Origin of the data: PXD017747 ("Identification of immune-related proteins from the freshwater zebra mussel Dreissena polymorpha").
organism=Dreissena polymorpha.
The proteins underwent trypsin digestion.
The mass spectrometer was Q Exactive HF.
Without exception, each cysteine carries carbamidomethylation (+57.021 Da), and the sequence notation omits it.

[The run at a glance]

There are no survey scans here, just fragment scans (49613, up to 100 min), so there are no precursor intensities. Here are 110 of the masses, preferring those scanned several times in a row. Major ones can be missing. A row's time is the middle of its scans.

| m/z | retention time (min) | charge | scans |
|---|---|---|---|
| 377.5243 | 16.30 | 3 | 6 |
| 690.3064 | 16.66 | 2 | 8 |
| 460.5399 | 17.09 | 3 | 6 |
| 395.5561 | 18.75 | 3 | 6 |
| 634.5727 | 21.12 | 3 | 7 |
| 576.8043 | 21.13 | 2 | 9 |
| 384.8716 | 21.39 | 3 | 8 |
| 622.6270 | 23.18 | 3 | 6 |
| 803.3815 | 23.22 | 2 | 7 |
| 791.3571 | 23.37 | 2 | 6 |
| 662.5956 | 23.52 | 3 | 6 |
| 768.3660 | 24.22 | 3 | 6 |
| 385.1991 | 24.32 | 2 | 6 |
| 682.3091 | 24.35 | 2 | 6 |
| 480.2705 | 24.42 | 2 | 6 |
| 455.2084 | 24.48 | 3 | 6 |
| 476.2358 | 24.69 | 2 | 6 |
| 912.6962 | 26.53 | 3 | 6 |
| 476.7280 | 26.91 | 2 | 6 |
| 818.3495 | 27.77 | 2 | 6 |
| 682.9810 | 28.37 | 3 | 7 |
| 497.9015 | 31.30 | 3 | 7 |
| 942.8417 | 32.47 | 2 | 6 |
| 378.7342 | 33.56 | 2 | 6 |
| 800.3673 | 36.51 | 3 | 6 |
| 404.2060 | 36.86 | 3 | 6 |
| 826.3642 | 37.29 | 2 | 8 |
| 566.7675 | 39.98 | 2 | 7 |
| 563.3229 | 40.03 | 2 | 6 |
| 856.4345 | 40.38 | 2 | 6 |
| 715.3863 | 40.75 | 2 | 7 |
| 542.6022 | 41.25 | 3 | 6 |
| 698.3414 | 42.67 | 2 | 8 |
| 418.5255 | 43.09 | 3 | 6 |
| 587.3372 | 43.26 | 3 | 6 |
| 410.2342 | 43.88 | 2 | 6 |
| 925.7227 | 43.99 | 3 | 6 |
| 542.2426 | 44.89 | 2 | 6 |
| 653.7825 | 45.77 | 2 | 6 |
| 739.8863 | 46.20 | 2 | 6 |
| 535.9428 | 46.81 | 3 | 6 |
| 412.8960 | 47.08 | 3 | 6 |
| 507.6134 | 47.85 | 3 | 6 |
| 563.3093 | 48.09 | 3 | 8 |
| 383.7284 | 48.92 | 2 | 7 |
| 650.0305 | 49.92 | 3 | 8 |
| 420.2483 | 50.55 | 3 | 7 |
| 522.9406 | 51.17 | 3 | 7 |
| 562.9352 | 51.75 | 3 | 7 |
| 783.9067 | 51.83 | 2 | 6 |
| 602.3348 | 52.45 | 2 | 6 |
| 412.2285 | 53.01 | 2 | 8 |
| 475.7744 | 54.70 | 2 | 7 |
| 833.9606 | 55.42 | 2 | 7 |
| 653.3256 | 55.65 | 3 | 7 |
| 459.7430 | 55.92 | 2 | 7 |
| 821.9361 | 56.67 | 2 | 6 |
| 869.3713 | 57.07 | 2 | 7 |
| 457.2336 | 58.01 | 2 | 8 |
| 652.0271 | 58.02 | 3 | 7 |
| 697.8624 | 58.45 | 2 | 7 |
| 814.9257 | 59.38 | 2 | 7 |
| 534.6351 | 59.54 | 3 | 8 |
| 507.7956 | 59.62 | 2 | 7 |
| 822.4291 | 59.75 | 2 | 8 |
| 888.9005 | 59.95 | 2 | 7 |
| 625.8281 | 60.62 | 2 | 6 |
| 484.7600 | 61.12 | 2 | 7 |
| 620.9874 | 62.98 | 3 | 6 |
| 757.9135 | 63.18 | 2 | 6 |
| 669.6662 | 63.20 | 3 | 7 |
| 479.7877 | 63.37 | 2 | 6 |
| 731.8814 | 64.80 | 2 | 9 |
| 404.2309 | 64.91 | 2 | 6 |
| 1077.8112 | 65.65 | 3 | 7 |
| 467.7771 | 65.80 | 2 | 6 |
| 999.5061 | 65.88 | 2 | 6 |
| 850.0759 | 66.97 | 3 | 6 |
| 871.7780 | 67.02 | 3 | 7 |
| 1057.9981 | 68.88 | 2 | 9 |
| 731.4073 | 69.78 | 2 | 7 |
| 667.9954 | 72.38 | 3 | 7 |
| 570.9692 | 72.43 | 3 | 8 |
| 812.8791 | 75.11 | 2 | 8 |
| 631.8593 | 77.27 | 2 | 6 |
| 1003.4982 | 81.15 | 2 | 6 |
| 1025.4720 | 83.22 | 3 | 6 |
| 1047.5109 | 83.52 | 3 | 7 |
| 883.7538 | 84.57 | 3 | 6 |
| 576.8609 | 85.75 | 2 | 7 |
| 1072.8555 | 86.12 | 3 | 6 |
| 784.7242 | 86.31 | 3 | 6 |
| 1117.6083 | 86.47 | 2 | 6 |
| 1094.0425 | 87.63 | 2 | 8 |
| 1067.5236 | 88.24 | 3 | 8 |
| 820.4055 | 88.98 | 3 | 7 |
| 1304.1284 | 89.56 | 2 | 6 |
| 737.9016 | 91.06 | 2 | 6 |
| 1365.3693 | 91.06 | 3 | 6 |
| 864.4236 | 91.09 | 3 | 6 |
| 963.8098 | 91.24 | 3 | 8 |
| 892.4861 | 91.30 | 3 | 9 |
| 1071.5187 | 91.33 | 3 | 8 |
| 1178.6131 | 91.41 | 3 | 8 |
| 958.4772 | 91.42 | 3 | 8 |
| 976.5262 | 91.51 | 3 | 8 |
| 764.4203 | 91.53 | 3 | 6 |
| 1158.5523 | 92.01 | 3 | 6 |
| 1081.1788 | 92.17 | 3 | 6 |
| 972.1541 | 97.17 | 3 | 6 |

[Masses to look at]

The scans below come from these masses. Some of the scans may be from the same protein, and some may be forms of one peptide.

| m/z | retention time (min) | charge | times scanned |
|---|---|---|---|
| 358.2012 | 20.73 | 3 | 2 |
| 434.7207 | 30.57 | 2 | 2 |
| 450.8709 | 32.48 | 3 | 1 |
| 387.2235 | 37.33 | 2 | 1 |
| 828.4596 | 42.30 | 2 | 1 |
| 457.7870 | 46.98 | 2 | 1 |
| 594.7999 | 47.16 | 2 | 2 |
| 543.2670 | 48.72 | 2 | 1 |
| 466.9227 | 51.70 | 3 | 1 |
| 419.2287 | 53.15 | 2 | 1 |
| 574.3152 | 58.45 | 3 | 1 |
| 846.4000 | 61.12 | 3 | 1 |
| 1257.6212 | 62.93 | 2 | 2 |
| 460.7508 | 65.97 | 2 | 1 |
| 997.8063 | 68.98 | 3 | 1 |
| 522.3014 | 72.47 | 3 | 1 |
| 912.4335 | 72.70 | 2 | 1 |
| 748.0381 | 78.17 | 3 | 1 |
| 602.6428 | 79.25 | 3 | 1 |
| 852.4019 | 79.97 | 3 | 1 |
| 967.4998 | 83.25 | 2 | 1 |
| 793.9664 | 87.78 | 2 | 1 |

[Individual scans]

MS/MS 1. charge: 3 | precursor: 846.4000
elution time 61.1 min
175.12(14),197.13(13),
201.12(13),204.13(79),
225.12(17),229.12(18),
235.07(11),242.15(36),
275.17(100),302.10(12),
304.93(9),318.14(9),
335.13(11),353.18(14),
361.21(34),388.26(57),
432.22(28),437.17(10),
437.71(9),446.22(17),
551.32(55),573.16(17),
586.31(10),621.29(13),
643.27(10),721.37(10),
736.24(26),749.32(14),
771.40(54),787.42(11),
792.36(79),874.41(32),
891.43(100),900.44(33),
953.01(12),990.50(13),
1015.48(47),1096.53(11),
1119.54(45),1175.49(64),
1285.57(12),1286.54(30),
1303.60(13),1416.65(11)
Assigned peaks: {"y1": 175.12, "y10": 1119.54, "y17^2": 1015.48, "b2": 242.15, "b5": 621.29, "b9": 1175.49, "b11": 1416.65, "b2-NH3": 225.12}
Putative peptide: IQYTDMYEMLKNM[Oxidation]EPPVGFGR selected as M+2
Confidence: 60%
Competing matches: something unlisted (prob. 40%)

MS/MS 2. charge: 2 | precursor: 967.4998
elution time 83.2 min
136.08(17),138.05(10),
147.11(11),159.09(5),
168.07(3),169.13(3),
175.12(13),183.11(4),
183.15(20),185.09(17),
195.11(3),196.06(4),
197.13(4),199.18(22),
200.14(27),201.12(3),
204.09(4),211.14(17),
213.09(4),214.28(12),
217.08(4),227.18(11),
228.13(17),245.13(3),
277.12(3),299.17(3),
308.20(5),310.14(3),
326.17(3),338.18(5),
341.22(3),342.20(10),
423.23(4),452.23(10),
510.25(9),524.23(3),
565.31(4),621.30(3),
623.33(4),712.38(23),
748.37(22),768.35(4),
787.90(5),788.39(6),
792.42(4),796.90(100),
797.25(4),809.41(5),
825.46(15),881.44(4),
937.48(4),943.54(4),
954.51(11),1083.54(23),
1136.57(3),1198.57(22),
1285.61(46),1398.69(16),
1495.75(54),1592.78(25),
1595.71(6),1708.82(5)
Assigned peaks: {"y1": 175.12, "y2": 338.18, "y3": 452.23, "y4": 565.31, "y5": 712.38, "y6": 825.46, "y7": 954.51, "y8": 1083.54, "y9": 1198.57, "y10": 1285.61, "y11": 1398.69, "y12": 1495.75, "y12^2": 748.37, "y13": 1592.78, "y13^2": 796.90, "b2": 227.18, "b3": 342.20, "y7-NH3": 937.48, "y13-H2O^2": 787.90, "y13-NH3^2": 788.39, "a2": 199.18, "int LS-H2O": 183.11, "int PL-CO": 183.15, "int DP-CO": 185.09, "int PP": 195.11, "int LN-CO": 200.14, "int LS": 201.12, "int PL": 211.14, "int DP": 213.09, "int LN": 228.13, "int PPL": 308.20, "int DPP": 310.14, "int LDPP": 423.23, "int PPLSD": 510.25, "imm(Y)": 136.08}
Putative peptide: LLDPPLSDEEIFLNYR
Confidence: 99%

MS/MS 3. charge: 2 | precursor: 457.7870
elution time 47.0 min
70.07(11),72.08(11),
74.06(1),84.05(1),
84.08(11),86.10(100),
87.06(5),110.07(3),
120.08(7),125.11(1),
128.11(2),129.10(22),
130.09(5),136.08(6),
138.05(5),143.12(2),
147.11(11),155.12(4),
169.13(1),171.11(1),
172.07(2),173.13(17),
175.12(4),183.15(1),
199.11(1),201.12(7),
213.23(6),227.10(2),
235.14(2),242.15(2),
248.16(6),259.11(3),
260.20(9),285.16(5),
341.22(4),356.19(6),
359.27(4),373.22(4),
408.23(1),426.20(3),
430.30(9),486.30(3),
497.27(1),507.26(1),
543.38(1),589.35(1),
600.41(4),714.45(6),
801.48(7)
Assigned peaks: {"y1": 147.11, "y2": 260.20, "y3": 359.27, "y4": 430.30, "y5": 543.38, "y6": 600.41, "y7": 714.45, "y8": 801.48, "b2": 201.12, "y1-H2O": 129.10, "y1-NH3": 130.09, "a2": 173.13, "int GI-CO": 143.12, "int GI": 171.11, "int NG": 172.07, "int GIA": 242.15, "int SNG": 259.11, "int NGI": 285.16, "int GIAV": 341.22, "int NGIA": 356.19, "imm(V)": 72.08, "imm(K-NH3)": 84.08, "imm(L/I)": 86.10, "imm(N)": 87.06}
Putative peptide: LSNGIAVLK
Confidence: 99%

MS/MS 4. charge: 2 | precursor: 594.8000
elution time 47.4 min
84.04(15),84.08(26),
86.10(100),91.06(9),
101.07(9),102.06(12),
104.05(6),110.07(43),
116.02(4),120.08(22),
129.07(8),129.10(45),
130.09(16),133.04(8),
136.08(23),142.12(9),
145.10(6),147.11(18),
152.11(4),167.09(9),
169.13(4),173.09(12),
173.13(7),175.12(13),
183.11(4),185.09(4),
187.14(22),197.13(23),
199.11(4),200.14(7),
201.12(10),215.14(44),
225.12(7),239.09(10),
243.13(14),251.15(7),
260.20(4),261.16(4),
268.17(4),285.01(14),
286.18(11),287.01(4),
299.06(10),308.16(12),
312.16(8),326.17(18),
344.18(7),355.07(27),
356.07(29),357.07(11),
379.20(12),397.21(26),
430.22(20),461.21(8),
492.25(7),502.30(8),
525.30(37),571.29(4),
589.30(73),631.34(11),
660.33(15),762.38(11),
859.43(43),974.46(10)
Assigned peaks: {"y1": 147.11, "y2": 260.20, "y4": 502.30, "y5": 631.34, "y6": 762.38, "y7": 859.43, "y7^2": 430.22, "y8": 974.46, "b2": 215.14, "y1-H2O": 129.10, "y1-NH3": 130.09, "b2-H2O": 197.13, "b3-H2O": 312.16, "a2": 187.14, "imm(E-H2O)": 84.04, "imm(K-NH3)": 84.08, "imm(L/I)": 86.10, "imm(Q)": 101.07, "imm(E)": 102.06, "imm(M)": 104.05}
Putative peptide: LTDPMENQLK
Confidence: 99%

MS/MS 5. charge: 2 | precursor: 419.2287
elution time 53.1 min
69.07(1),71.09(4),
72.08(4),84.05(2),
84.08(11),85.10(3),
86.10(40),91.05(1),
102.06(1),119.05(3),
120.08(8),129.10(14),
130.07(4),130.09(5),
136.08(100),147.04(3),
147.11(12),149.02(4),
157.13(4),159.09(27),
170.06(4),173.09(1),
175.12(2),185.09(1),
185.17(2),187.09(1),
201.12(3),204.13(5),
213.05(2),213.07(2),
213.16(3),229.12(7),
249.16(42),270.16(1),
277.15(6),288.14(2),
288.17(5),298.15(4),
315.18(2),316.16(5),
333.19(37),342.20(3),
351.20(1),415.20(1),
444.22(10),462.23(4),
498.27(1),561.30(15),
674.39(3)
Assigned peaks: nothing assigned
Putative peptide: not identified

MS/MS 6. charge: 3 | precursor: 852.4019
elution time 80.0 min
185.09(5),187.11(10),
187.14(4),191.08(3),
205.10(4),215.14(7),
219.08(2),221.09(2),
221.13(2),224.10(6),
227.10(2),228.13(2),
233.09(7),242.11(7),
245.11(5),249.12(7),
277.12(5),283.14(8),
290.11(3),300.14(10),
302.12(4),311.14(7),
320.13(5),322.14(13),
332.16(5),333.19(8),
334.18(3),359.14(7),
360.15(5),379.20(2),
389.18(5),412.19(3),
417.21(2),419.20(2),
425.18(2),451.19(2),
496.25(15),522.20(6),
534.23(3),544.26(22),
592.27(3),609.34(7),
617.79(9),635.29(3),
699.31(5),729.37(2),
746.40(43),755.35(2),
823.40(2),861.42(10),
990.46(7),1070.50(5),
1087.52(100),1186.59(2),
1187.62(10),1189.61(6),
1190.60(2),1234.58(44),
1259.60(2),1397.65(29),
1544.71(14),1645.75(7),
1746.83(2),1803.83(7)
Assigned peaks: {"y3": 333.19, "y4": 496.25, "y5": 609.34, "y6": 746.40, "y7": 861.42, "y8": 990.46, "y9": 1087.52, "y9^2": 544.26, "y10": 1234.58, "y10^2": 617.79, "y11": 1397.65, "y12": 1544.71, "y13": 1645.75, "y14": 1746.83, "y15": 1803.83, "b2": 187.11, "b4": 419.20, "y6-NH3": 729.37, "y9-NH3": 1070.50, "b3-H2O": 300.14, "int SM-CO": 191.08, "int MT-CO": 205.10, "int SM": 219.08, "int GY": 221.09, "int TF-CO": 221.13, "int PE": 227.10, "int MT": 233.09, "int TF": 249.12, "int FY-CO": 283.14, "int MTG": 290.11, "int SMT-H2O": 302.12, "int FY": 311.14, "int SMT": 320.13, "int TGY": 322.14, "int GYL": 334.18, "int TFY": 412.19}
Putative peptide: VSMTGYLGTTFYFPEDHLYGTR
Confidence: 99%

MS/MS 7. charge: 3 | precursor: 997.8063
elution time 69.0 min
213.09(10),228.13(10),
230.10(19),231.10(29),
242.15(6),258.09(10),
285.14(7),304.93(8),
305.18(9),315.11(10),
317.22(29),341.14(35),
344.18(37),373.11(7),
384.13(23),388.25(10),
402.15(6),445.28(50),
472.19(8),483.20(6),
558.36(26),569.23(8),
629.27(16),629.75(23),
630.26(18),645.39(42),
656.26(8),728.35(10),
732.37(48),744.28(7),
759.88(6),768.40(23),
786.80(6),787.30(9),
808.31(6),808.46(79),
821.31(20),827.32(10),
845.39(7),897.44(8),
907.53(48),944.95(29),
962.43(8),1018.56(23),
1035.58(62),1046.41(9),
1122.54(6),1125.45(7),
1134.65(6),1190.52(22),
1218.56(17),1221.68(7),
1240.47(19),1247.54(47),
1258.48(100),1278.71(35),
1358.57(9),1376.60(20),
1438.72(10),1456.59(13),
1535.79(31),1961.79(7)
Assigned peaks: {"y3": 317.22, "y4": 388.25, "y5": 445.28, "y6": 558.36, "y7": 645.39, "y8": 808.46, "y9": 907.53, "y10": 1035.58, "y11": 1134.65, "y12": 1221.68, "y13": 1278.71, "y14": 1438.72, "y15": 1535.79, "y15^2": 768.40, "b14": 1456.59, "y10-NH3": 1018.56, "y15-NH3^2": 759.88, "y24-NH3^2": 1218.56, "int PD": 213.09, "int VQ": 228.13, "int PC-CO": 230.10, "int IGA": 242.15, "int PC": 258.09, "int PCG": 315.11, "int PDQ": 341.14, "int PCGS": 402.15, "int PDQM": 472.19, "int PCGSVQ": 629.27}
Putative peptide: VVPDQMMSHGGTTDPCGSVQVYSIGALGK
Confidence: 90%
Further peaks fit a co-eluting peptide: TELLYEGPMDDPCAVGTK (2+), giving b2 231.10, y3 305.18, y7 732.37, y11 1190.52, y12 1247.54

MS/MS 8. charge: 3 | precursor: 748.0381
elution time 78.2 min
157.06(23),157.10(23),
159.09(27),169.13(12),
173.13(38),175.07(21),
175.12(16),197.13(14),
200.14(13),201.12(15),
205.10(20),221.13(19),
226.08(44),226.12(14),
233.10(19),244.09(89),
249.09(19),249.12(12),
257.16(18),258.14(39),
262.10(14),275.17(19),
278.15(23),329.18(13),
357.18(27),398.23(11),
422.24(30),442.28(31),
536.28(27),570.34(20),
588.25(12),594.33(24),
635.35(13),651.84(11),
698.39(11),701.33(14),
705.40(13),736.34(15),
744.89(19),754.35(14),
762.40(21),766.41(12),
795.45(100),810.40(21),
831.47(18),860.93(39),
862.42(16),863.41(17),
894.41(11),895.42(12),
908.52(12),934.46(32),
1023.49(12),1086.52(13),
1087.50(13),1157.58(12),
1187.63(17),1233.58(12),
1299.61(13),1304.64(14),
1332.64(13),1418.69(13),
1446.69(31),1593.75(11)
Assigned peaks: {"y2": 275.17, "y3": 422.24, "y4": 536.28, "y5": 635.35, "y7": 831.47, "y10^2": 594.33, "y11^2": 651.84, "y12^2": 744.89, "y13^2": 810.40, "y14^2": 860.93, "y15^2": 934.46, "b2": 175.07, "b3": 262.10, "b7": 754.35, "y2-H2O": 257.16, "y2-NH3": 258.14, "b2-H2O": 157.06, "b3-H2O": 244.09, "b4-H2O": 357.18, "b7-H2O": 736.34, "int PV-CO": 169.13, "int SL-CO": 173.13, "int PV": 197.13, "int SL": 201.12, "int TM-CO": 205.10, "int FT-CO": 221.13, "int TM": 233.10, "int FT": 249.12, "imm(W)": 159.09}
Putative peptide: SSSLFTMWDAREPVVNFQK
Confidence: 99%

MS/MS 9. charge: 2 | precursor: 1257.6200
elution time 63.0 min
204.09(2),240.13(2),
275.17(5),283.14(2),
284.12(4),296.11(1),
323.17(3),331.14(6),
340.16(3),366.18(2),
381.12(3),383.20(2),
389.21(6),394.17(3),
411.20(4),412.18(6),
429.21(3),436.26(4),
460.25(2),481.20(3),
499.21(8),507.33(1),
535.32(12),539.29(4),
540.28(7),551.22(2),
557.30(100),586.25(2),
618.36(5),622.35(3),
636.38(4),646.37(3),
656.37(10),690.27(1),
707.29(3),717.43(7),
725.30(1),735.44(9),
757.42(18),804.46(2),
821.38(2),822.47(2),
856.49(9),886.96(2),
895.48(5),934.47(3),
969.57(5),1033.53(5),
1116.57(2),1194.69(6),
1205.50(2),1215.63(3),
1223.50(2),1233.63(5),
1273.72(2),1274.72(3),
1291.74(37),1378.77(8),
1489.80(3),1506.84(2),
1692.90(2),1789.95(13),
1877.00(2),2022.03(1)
Assigned peaks: {"y3": 275.17, "y4": 389.21, "y5": 460.25, "y6": 557.30, "y7": 656.37, "y8": 757.42, "y9": 856.49, "y10": 969.57, "y12": 1194.69, "y13": 1291.74, "y13^2": 646.37, "y14": 1378.77, "y15": 1506.84, "y17": 1692.90, "y18": 1789.95, "y18^2": 895.48, "y19": 1877.00, "b3": 331.14, "b5": 551.22, "b7": 725.30, "b12": 1223.50, "y6-NH3": 540.28, "y13-H2O": 1273.72, "y13-NH3": 1274.72, "y15-NH3": 1489.80, "y18-NH3^2": 886.96, "b7-H2O": 707.29, "b12-H2O": 1205.50, "int PAN": 283.14, "int PGE": 284.12, "int PPQ": 323.17, "int PANG": 340.16, "int CYG": 381.12, "int PANGA": 411.20, "int PGEQ": 412.18, "int PPQL": 436.26, "int PGEQS": 499.21, "int PPQLV": 535.32, "int PPQLVT": 636.38}
Putative peptide: GLCYGSSPGEQSPPQLVTVPANGAK
Confidence: 75%
Competing matches: something unlisted (prob. 25%)

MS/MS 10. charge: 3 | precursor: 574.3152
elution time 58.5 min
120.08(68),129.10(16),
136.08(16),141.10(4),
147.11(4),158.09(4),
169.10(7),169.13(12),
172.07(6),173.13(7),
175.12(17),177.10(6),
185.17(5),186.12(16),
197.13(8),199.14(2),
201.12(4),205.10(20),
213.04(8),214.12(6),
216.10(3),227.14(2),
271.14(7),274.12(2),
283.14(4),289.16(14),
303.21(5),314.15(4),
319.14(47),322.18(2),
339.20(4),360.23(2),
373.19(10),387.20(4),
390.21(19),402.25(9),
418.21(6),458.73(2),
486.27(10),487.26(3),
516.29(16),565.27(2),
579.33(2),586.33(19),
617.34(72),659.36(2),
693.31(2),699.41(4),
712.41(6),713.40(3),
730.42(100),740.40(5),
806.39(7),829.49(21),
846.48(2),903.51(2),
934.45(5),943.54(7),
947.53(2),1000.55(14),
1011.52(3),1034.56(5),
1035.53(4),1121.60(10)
Assigned peaks: {"y1": 175.12, "y2": 303.21, "y3": 360.23, "y5": 586.33, "y6": 699.41, "y7": 846.48, "y8": 947.53, "y9": 1034.56, "y10": 1121.60, "y12^2": 659.36, "b2": 201.12, "y1-NH3": 158.09, "b3-H2O": 314.15, "a2": 173.13, "imm(F)": 120.08}
Putative peptide: ISMAPVSSTFIPEGKR selected as M+1
Confidence: 90%

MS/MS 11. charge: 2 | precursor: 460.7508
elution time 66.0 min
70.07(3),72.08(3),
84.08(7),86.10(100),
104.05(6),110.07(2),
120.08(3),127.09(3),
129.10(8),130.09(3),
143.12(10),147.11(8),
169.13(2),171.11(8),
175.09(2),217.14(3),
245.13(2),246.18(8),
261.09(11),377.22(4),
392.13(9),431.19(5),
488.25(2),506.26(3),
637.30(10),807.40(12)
Assigned peaks: {"y1": 147.11, "y2": 246.18, "y3": 377.22, "y4": 506.26, "y5": 637.30, "y7": 807.40, "b2": 171.11, "y1-H2O": 129.10, "y1-NH3": 130.09, "y4-H2O": 488.25, "a2": 143.12, "int ME": 261.09, "int MEM": 392.13, "int GLME": 431.19, "imm(V)": 72.08, "imm(K-NH3)": 84.08, "imm(L/I)": 86.10, "imm(M)": 104.05}
Putative peptide: LGLMEMVK
Confidence: 99%

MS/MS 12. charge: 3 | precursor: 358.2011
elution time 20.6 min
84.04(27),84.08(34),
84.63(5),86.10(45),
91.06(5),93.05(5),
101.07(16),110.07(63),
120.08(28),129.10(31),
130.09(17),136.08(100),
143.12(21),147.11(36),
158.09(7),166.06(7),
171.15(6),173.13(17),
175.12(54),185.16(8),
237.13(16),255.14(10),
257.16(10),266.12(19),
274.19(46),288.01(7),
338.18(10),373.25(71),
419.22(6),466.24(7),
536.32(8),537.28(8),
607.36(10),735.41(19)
Assigned peaks: {"y1": 175.12, "y2": 274.19, "y3": 373.25, "y4": 536.32, "y5": 607.36, "y6": 735.41, "b3": 338.18, "b4": 466.24, "b5": 537.28, "y1-NH3": 158.09, "y2-NH3": 257.16, "a2": 173.13, "int VH": 237.13, "int HQ": 266.12, "imm(Q-NH3)": 84.04, "imm(Q)": 101.07, "imm(H)": 110.07, "imm(Y)": 136.08}
Putative peptide: TVHQAYVVR
Confidence: 99%

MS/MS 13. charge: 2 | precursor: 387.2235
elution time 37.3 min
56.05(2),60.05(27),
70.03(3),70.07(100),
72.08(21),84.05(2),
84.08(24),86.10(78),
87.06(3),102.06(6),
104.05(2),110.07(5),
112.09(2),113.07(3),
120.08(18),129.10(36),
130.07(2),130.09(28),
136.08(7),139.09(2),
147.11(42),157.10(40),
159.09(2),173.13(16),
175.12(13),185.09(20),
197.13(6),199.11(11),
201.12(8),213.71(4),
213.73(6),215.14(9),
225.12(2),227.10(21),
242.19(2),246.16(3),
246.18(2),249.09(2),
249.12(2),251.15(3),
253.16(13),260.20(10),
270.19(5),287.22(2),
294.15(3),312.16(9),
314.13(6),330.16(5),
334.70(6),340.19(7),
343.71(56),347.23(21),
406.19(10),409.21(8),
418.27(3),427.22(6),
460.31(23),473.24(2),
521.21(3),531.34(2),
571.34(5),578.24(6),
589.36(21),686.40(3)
Assigned peaks: {"y1": 147.11, "y2": 260.20, "y3": 347.23, "y4": 460.31, "y5": 589.36, "y6": 686.40, "y6^2": 343.71, "b2": 185.09, "b3": 314.13, "b4": 427.22, "y1-H2O": 129.10, "y1-NH3": 130.09, "y2-H2O": 242.19, "y5-H2O": 571.34, "y6-H2O^2": 334.70, "b4-H2O": 409.21, "a1": 60.05, "a2": 157.10, "int LS-CO": 173.13, "int PE-CO": 199.11, "int LS": 201.12, "int PE": 227.10, "int ELS-H2O": 312.16, "int ELS": 330.16, "int PEL": 340.19, "imm(P)": 70.07, "imm(E-H2O)": 84.05, "imm(K-NH3)": 84.08, "imm(L/I)": 86.10, "imm(E)": 102.06}
Putative peptide: SPELSLK
Confidence: 99%

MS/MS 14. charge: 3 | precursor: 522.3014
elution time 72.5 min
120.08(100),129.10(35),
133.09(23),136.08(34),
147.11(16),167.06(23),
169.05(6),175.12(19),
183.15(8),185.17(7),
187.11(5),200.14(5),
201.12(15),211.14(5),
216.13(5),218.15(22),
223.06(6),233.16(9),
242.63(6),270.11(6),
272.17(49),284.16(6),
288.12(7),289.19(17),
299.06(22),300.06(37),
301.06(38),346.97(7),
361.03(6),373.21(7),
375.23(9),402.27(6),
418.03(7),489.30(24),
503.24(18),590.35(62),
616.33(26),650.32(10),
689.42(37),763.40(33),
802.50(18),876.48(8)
Assigned peaks: {"y1": 147.11, "y2": 218.15, "y3": 289.19, "y4": 402.27, "y5": 489.30, "y6": 590.35, "y7": 689.42, "y8": 802.50, "b2": 216.13, "b5": 503.24, "b6": 616.33, "b7": 763.40, "b8": 876.48, "y1-H2O": 129.10, "y2-H2O": 200.14, "y2-NH3": 201.12, "int DTA-H2O": 270.11, "int DTA": 288.12, "int TSLA": 373.21, "imm(F)": 120.08}
Putative peptide: SKDTAIFLVTSLAAK
Confidence: 99%

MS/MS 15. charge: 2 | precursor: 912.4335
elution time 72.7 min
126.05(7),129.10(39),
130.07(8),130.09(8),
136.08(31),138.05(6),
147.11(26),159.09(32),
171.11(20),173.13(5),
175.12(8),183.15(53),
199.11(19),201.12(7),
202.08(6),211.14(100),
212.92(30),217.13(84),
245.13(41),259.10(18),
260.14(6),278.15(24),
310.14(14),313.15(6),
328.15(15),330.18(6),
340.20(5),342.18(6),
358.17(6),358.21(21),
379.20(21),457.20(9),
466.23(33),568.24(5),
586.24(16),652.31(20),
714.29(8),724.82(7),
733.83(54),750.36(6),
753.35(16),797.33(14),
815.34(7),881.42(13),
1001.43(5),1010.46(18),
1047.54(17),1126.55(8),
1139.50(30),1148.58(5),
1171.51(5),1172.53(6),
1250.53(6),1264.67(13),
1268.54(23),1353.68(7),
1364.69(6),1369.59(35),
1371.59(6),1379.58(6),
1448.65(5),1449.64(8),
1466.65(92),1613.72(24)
Assigned peaks: nothing assigned
Putative peptide: unassigned

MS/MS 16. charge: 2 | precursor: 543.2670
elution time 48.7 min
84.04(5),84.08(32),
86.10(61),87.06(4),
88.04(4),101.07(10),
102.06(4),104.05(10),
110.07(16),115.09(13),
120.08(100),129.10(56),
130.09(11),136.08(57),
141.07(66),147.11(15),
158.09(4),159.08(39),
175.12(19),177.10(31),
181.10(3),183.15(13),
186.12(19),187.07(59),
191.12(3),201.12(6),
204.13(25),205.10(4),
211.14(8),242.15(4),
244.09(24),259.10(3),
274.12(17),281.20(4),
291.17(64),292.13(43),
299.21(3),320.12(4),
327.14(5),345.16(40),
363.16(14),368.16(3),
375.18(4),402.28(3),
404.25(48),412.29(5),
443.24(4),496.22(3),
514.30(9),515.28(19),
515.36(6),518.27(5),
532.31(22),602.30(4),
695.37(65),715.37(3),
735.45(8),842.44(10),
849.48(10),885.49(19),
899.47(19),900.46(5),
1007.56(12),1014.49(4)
Assigned peaks: {"y1": 147.11, "y2": 204.13, "y3": 291.17, "y4": 404.25, "y5": 532.31, "y6": 695.37, "y7": 842.44, "y8": 899.47, "y9": 1014.49, "b2": 187.07, "b3": 244.09, "y1-H2O": 129.10, "y1-NH3": 130.09, "y2-H2O": 186.12, "y5-H2O": 514.30, "y5-NH3": 515.28, "a2": 159.08, "int GF-CO": 177.10, "int GF": 205.10, "int QL": 242.15, "int YQ": 292.13, "int DGF": 320.12, "int GFY": 368.16, "int GFYQ": 496.22, "imm(Q-NH3)": 84.04, "imm(K-NH3)": 84.08, "imm(L/I)": 86.10, "imm(D)": 88.04, "imm(Q)": 101.07, "imm(F)": 120.08, "imm(Y)": 136.08}
Putative peptide: ADGFYQLSGK
Confidence: 99%

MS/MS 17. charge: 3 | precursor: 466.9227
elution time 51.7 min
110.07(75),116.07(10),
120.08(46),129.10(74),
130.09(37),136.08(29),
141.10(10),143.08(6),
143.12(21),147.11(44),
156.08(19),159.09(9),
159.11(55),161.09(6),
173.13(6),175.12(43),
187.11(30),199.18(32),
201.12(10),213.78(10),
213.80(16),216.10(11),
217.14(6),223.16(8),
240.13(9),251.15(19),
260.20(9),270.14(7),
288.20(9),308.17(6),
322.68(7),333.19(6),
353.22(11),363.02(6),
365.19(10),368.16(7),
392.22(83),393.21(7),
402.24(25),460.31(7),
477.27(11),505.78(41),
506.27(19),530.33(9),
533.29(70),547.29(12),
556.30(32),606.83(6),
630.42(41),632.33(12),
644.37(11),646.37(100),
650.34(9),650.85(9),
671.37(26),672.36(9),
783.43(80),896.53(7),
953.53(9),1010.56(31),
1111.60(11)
Assigned peaks: {"y1": 175.12, "y2": 288.20, "y3": 402.24, "y4": 533.29, "y5": 646.37, "y6": 783.43, "y6^2": 392.22, "y7": 896.53, "y8": 953.53, "y8^2": 477.27, "y9": 1010.56, "y9^2": 505.78, "y10": 1111.60, "y10^2": 556.30, "y11^2": 606.83, "y12^2": 650.34, "b2": 187.11, "y10-H2O^2": 547.29, "b3-H2O": 270.14, "a2": 159.11, "int TGG": 216.10, "int LH-CO": 223.16, "int LH": 251.15, "int GGLH": 365.19, "imm(H)": 110.07, "y12^2+i": 650.85}
Putative peptide: VSTTGGLHLMNIR
Confidence: 99%

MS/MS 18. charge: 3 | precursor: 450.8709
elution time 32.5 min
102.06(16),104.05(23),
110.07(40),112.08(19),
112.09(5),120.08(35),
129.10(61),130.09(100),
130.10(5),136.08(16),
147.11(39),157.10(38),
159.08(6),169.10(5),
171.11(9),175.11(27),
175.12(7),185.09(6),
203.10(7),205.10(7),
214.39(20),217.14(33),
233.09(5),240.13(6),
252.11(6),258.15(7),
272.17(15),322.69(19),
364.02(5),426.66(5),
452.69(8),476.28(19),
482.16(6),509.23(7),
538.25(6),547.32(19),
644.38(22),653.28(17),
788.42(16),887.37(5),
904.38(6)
Assigned peaks: {"y1": 147.11, "y4": 538.25, "y5": 653.28, "y7": 904.38, "y7^2": 452.69, "y8^2": 509.23, "b2": 203.10, "y1-H2O": 129.10, "y1-NH3": 130.09, "y2-H2O": 258.15, "y7-NH3": 887.37, "b2-H2O": 185.09, "a2": 175.11, "int TM-CO": 205.10, "int TM": 233.09, "int NH": 252.11, "int NHDD": 482.16, "imm(M)": 104.05, "imm(H)": 110.07, "imm(F)": 120.08, "y1-H2O+i": 130.10}
Putative peptide: TTMINHDDFQ[Deamidated]K
Confidence: 95%

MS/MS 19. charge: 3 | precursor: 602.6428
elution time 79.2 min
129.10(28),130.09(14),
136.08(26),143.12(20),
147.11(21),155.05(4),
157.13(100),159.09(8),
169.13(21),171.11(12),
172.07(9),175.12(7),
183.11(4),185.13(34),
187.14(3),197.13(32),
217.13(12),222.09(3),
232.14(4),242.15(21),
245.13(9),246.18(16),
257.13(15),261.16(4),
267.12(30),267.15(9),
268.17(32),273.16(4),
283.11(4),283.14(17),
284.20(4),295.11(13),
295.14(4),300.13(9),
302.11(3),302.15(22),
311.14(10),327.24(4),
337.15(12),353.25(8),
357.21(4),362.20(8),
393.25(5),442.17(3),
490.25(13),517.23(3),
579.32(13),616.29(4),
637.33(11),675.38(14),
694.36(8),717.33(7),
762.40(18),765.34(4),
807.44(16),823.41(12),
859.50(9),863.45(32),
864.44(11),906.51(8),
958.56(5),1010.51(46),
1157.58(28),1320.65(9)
Assigned peaks: {"y1": 147.11, "y2": 246.18, "y4": 490.25, "y7": 762.40, "y8": 863.45, "y9": 1010.51, "y10": 1157.58, "y11": 1320.65, "b2": 185.13, "b3": 242.15, "y1-H2O": 129.10, "y1-NH3": 130.09, "y3-H2O": 357.21, "a2": 157.13, "int LG-CO": 143.12, "int LG": 171.11, "int MY-CO": 267.12, "int FF-CO": 267.15, "int SGK": 273.16, "int YF-CO": 283.14, "int LGL": 284.20, "int MY": 295.11, "int FF": 295.14, "int GLM": 302.15, "int YF": 311.14, "imm(Y)": 136.08}
Putative peptide: ALGLMYFFTSGKDEVK
Confidence: 99%
Further peaks fit a co-eluting peptide: GNQVLDWFVK (2+), giving b2 172.07, b3 300.13, y3 393.25, y5 694.36, y6 807.44, y7 906.51

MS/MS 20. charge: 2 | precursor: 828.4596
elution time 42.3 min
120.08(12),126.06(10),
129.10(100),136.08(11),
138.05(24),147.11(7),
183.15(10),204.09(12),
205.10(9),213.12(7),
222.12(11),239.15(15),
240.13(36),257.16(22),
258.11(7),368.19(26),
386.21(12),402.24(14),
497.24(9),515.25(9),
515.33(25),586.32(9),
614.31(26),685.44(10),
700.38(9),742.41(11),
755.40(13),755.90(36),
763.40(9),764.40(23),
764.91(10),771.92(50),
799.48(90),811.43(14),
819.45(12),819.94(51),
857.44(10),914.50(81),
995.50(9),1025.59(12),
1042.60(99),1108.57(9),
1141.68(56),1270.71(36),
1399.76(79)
Assigned peaks: nothing assigned
Putative peptide: unidentified

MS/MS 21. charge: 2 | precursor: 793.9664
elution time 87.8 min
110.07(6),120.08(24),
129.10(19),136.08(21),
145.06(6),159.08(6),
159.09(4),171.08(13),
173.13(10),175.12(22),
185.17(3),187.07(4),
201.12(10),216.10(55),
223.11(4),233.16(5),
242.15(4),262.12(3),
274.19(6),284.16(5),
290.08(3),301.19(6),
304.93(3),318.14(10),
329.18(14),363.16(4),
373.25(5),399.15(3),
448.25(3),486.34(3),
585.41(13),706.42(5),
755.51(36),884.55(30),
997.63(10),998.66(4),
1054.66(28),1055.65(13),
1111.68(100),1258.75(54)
Assigned peaks: {"y1": 175.12, "y2": 274.19, "y3": 373.25, "y4": 486.34, "y5": 585.41, "y7": 755.51, "y8": 884.55, "y9": 997.63, "y10": 1054.66, "y11": 1111.68, "y12": 1258.75, "b2": 145.06, "b3": 216.10, "b4": 329.18, "a4": 301.19, "int EG-CO": 159.08, "int EG": 187.07, "int GAL": 242.15, "int FGG": 262.12, "imm(F)": 120.08}
Putative peptide: SGALFGGLEGIVLVVR
Confidence: 99%

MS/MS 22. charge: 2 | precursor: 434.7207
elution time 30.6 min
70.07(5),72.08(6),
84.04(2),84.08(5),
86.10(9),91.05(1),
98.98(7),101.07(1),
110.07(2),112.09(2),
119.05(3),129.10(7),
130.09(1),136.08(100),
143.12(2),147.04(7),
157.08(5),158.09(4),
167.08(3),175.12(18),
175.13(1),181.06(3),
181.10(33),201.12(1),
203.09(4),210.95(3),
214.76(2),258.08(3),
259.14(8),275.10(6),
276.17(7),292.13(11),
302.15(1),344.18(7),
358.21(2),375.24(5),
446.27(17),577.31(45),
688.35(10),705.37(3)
Assigned peaks: {"y1": 175.12, "y2": 276.17, "y3": 375.24, "y4": 446.27, "y5": 577.31, "y6": 705.37, "b2": 292.13, "y1-NH3": 158.09, "y2-NH3": 259.14, "y3-NH3": 358.21, "y6-NH3": 688.35, "y6-H2O^2": 344.18, "b2-NH3": 275.10, "int VT": 201.12, "int MA": 203.09, "int MAV": 302.15, "imm(V)": 72.08, "imm(Q-NH3)": 84.04, "imm(Q)": 101.07, "imm(R-NH3)": 112.09, "imm(Y)": 136.08}
Putative peptide: YQMAVTR
Confidence: 99%

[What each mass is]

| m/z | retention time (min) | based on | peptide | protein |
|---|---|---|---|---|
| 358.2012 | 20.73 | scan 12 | TVHQAYVVR | Amine oxidase (A0A9D4QP63) |
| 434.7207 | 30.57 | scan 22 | YQMAVTR | Amine oxidase (A0A9D4QP63) |
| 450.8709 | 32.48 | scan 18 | TTMINHDDFQ[Deamidated]K | Uncharacterized protein (A0A9D4GP61) |
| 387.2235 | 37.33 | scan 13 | SPELSLK | Amine oxidase (A0A9D4QP63) |
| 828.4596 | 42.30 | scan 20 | unlabelled | - |
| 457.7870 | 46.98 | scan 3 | LSNGIAVLK | Heat shock protein 60 (A0A9D4HIY9) |
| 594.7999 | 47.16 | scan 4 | LTDPMENQLK | Uncharacterized protein (A0A9D4IIK2) |
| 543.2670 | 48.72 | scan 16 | ADGFYQLSGK | Uncharacterized protein (A0A9D4GP61) |
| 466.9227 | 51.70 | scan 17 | VSTTGGLHLMNIR | Amine oxidase (A0A9D4QP63) |
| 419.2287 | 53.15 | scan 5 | unlabelled | - |
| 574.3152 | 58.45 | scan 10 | ISMAPVSSTFIPEGKR selected as M+1 | Amine oxidase (A0A9D4QP63) |
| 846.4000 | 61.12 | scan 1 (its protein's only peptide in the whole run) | IQYTDMYEMLKNM[Oxidation]EPPVGFGR selected as M+2 (uncertain) | Voltage-dependent calcium channel type A subunit alpha-1 (A0A9D4FFP7), if the peptide is right (rests on one peptide) |
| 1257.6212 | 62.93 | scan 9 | GLCYGSSPGEQSPPQLVTVPANGAK (uncertain) | - |
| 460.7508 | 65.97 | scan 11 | LGLMEMVK | Glycerol-3-phosphate dehydrogenase [NAD(+)] (A0A9D4BQ97) |
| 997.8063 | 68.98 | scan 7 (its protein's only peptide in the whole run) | VVPDQMMSHGGTTDPCGSVQVYSIGALGK | L-dopachrome isomerase (A0A9D4S3R0) (rests on one peptide) |
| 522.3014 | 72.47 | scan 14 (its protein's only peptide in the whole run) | SKDTAIFLVTSLAAK | Exportin-2 (A0A9D4BBY9) (rests on one peptide) |
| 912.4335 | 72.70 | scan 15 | unlabelled | - |
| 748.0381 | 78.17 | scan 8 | SSSLFTMWDAREPVVNFQK | Amine oxidase (A0A9D4QP63) |
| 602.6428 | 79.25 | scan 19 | ALGLMYFFTSGKDEVK | Obg-like ATPase 1 (A0A9D4H1F8) |
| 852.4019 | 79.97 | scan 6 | VSMTGYLGTTFYFPEDHLYGTR | Amine oxidase (A0A9D4QP63) |
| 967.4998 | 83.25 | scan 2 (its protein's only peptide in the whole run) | LLDPPLSDEEIFLNYR | Glutamine amidotransferase type-2 domain-containing protein (A0A9D4CPW1) (rests on one peptide) |
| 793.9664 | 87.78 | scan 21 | SGALFGGLEGIVLVVR | Amine oxidase (A0A9D4QP63) |

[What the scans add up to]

- Scans 6, 8, 10, 12, 13, 17, 21 and 22: 8 peptides of Amine oxidase (DPMN_110670, A0A9D4QP63). These scans cover residues 92-98, 261-276, 398-410, 507-522, 548-569, 617-625, 690-696 and 704-722 of its 831 residues.
- Scans 16 and 18: 2 peptides of Uncharacterized protein (DPMN_122179, A0A9D4GP61). These scans cover residues 51-60 and 120-130 of its 368 residues.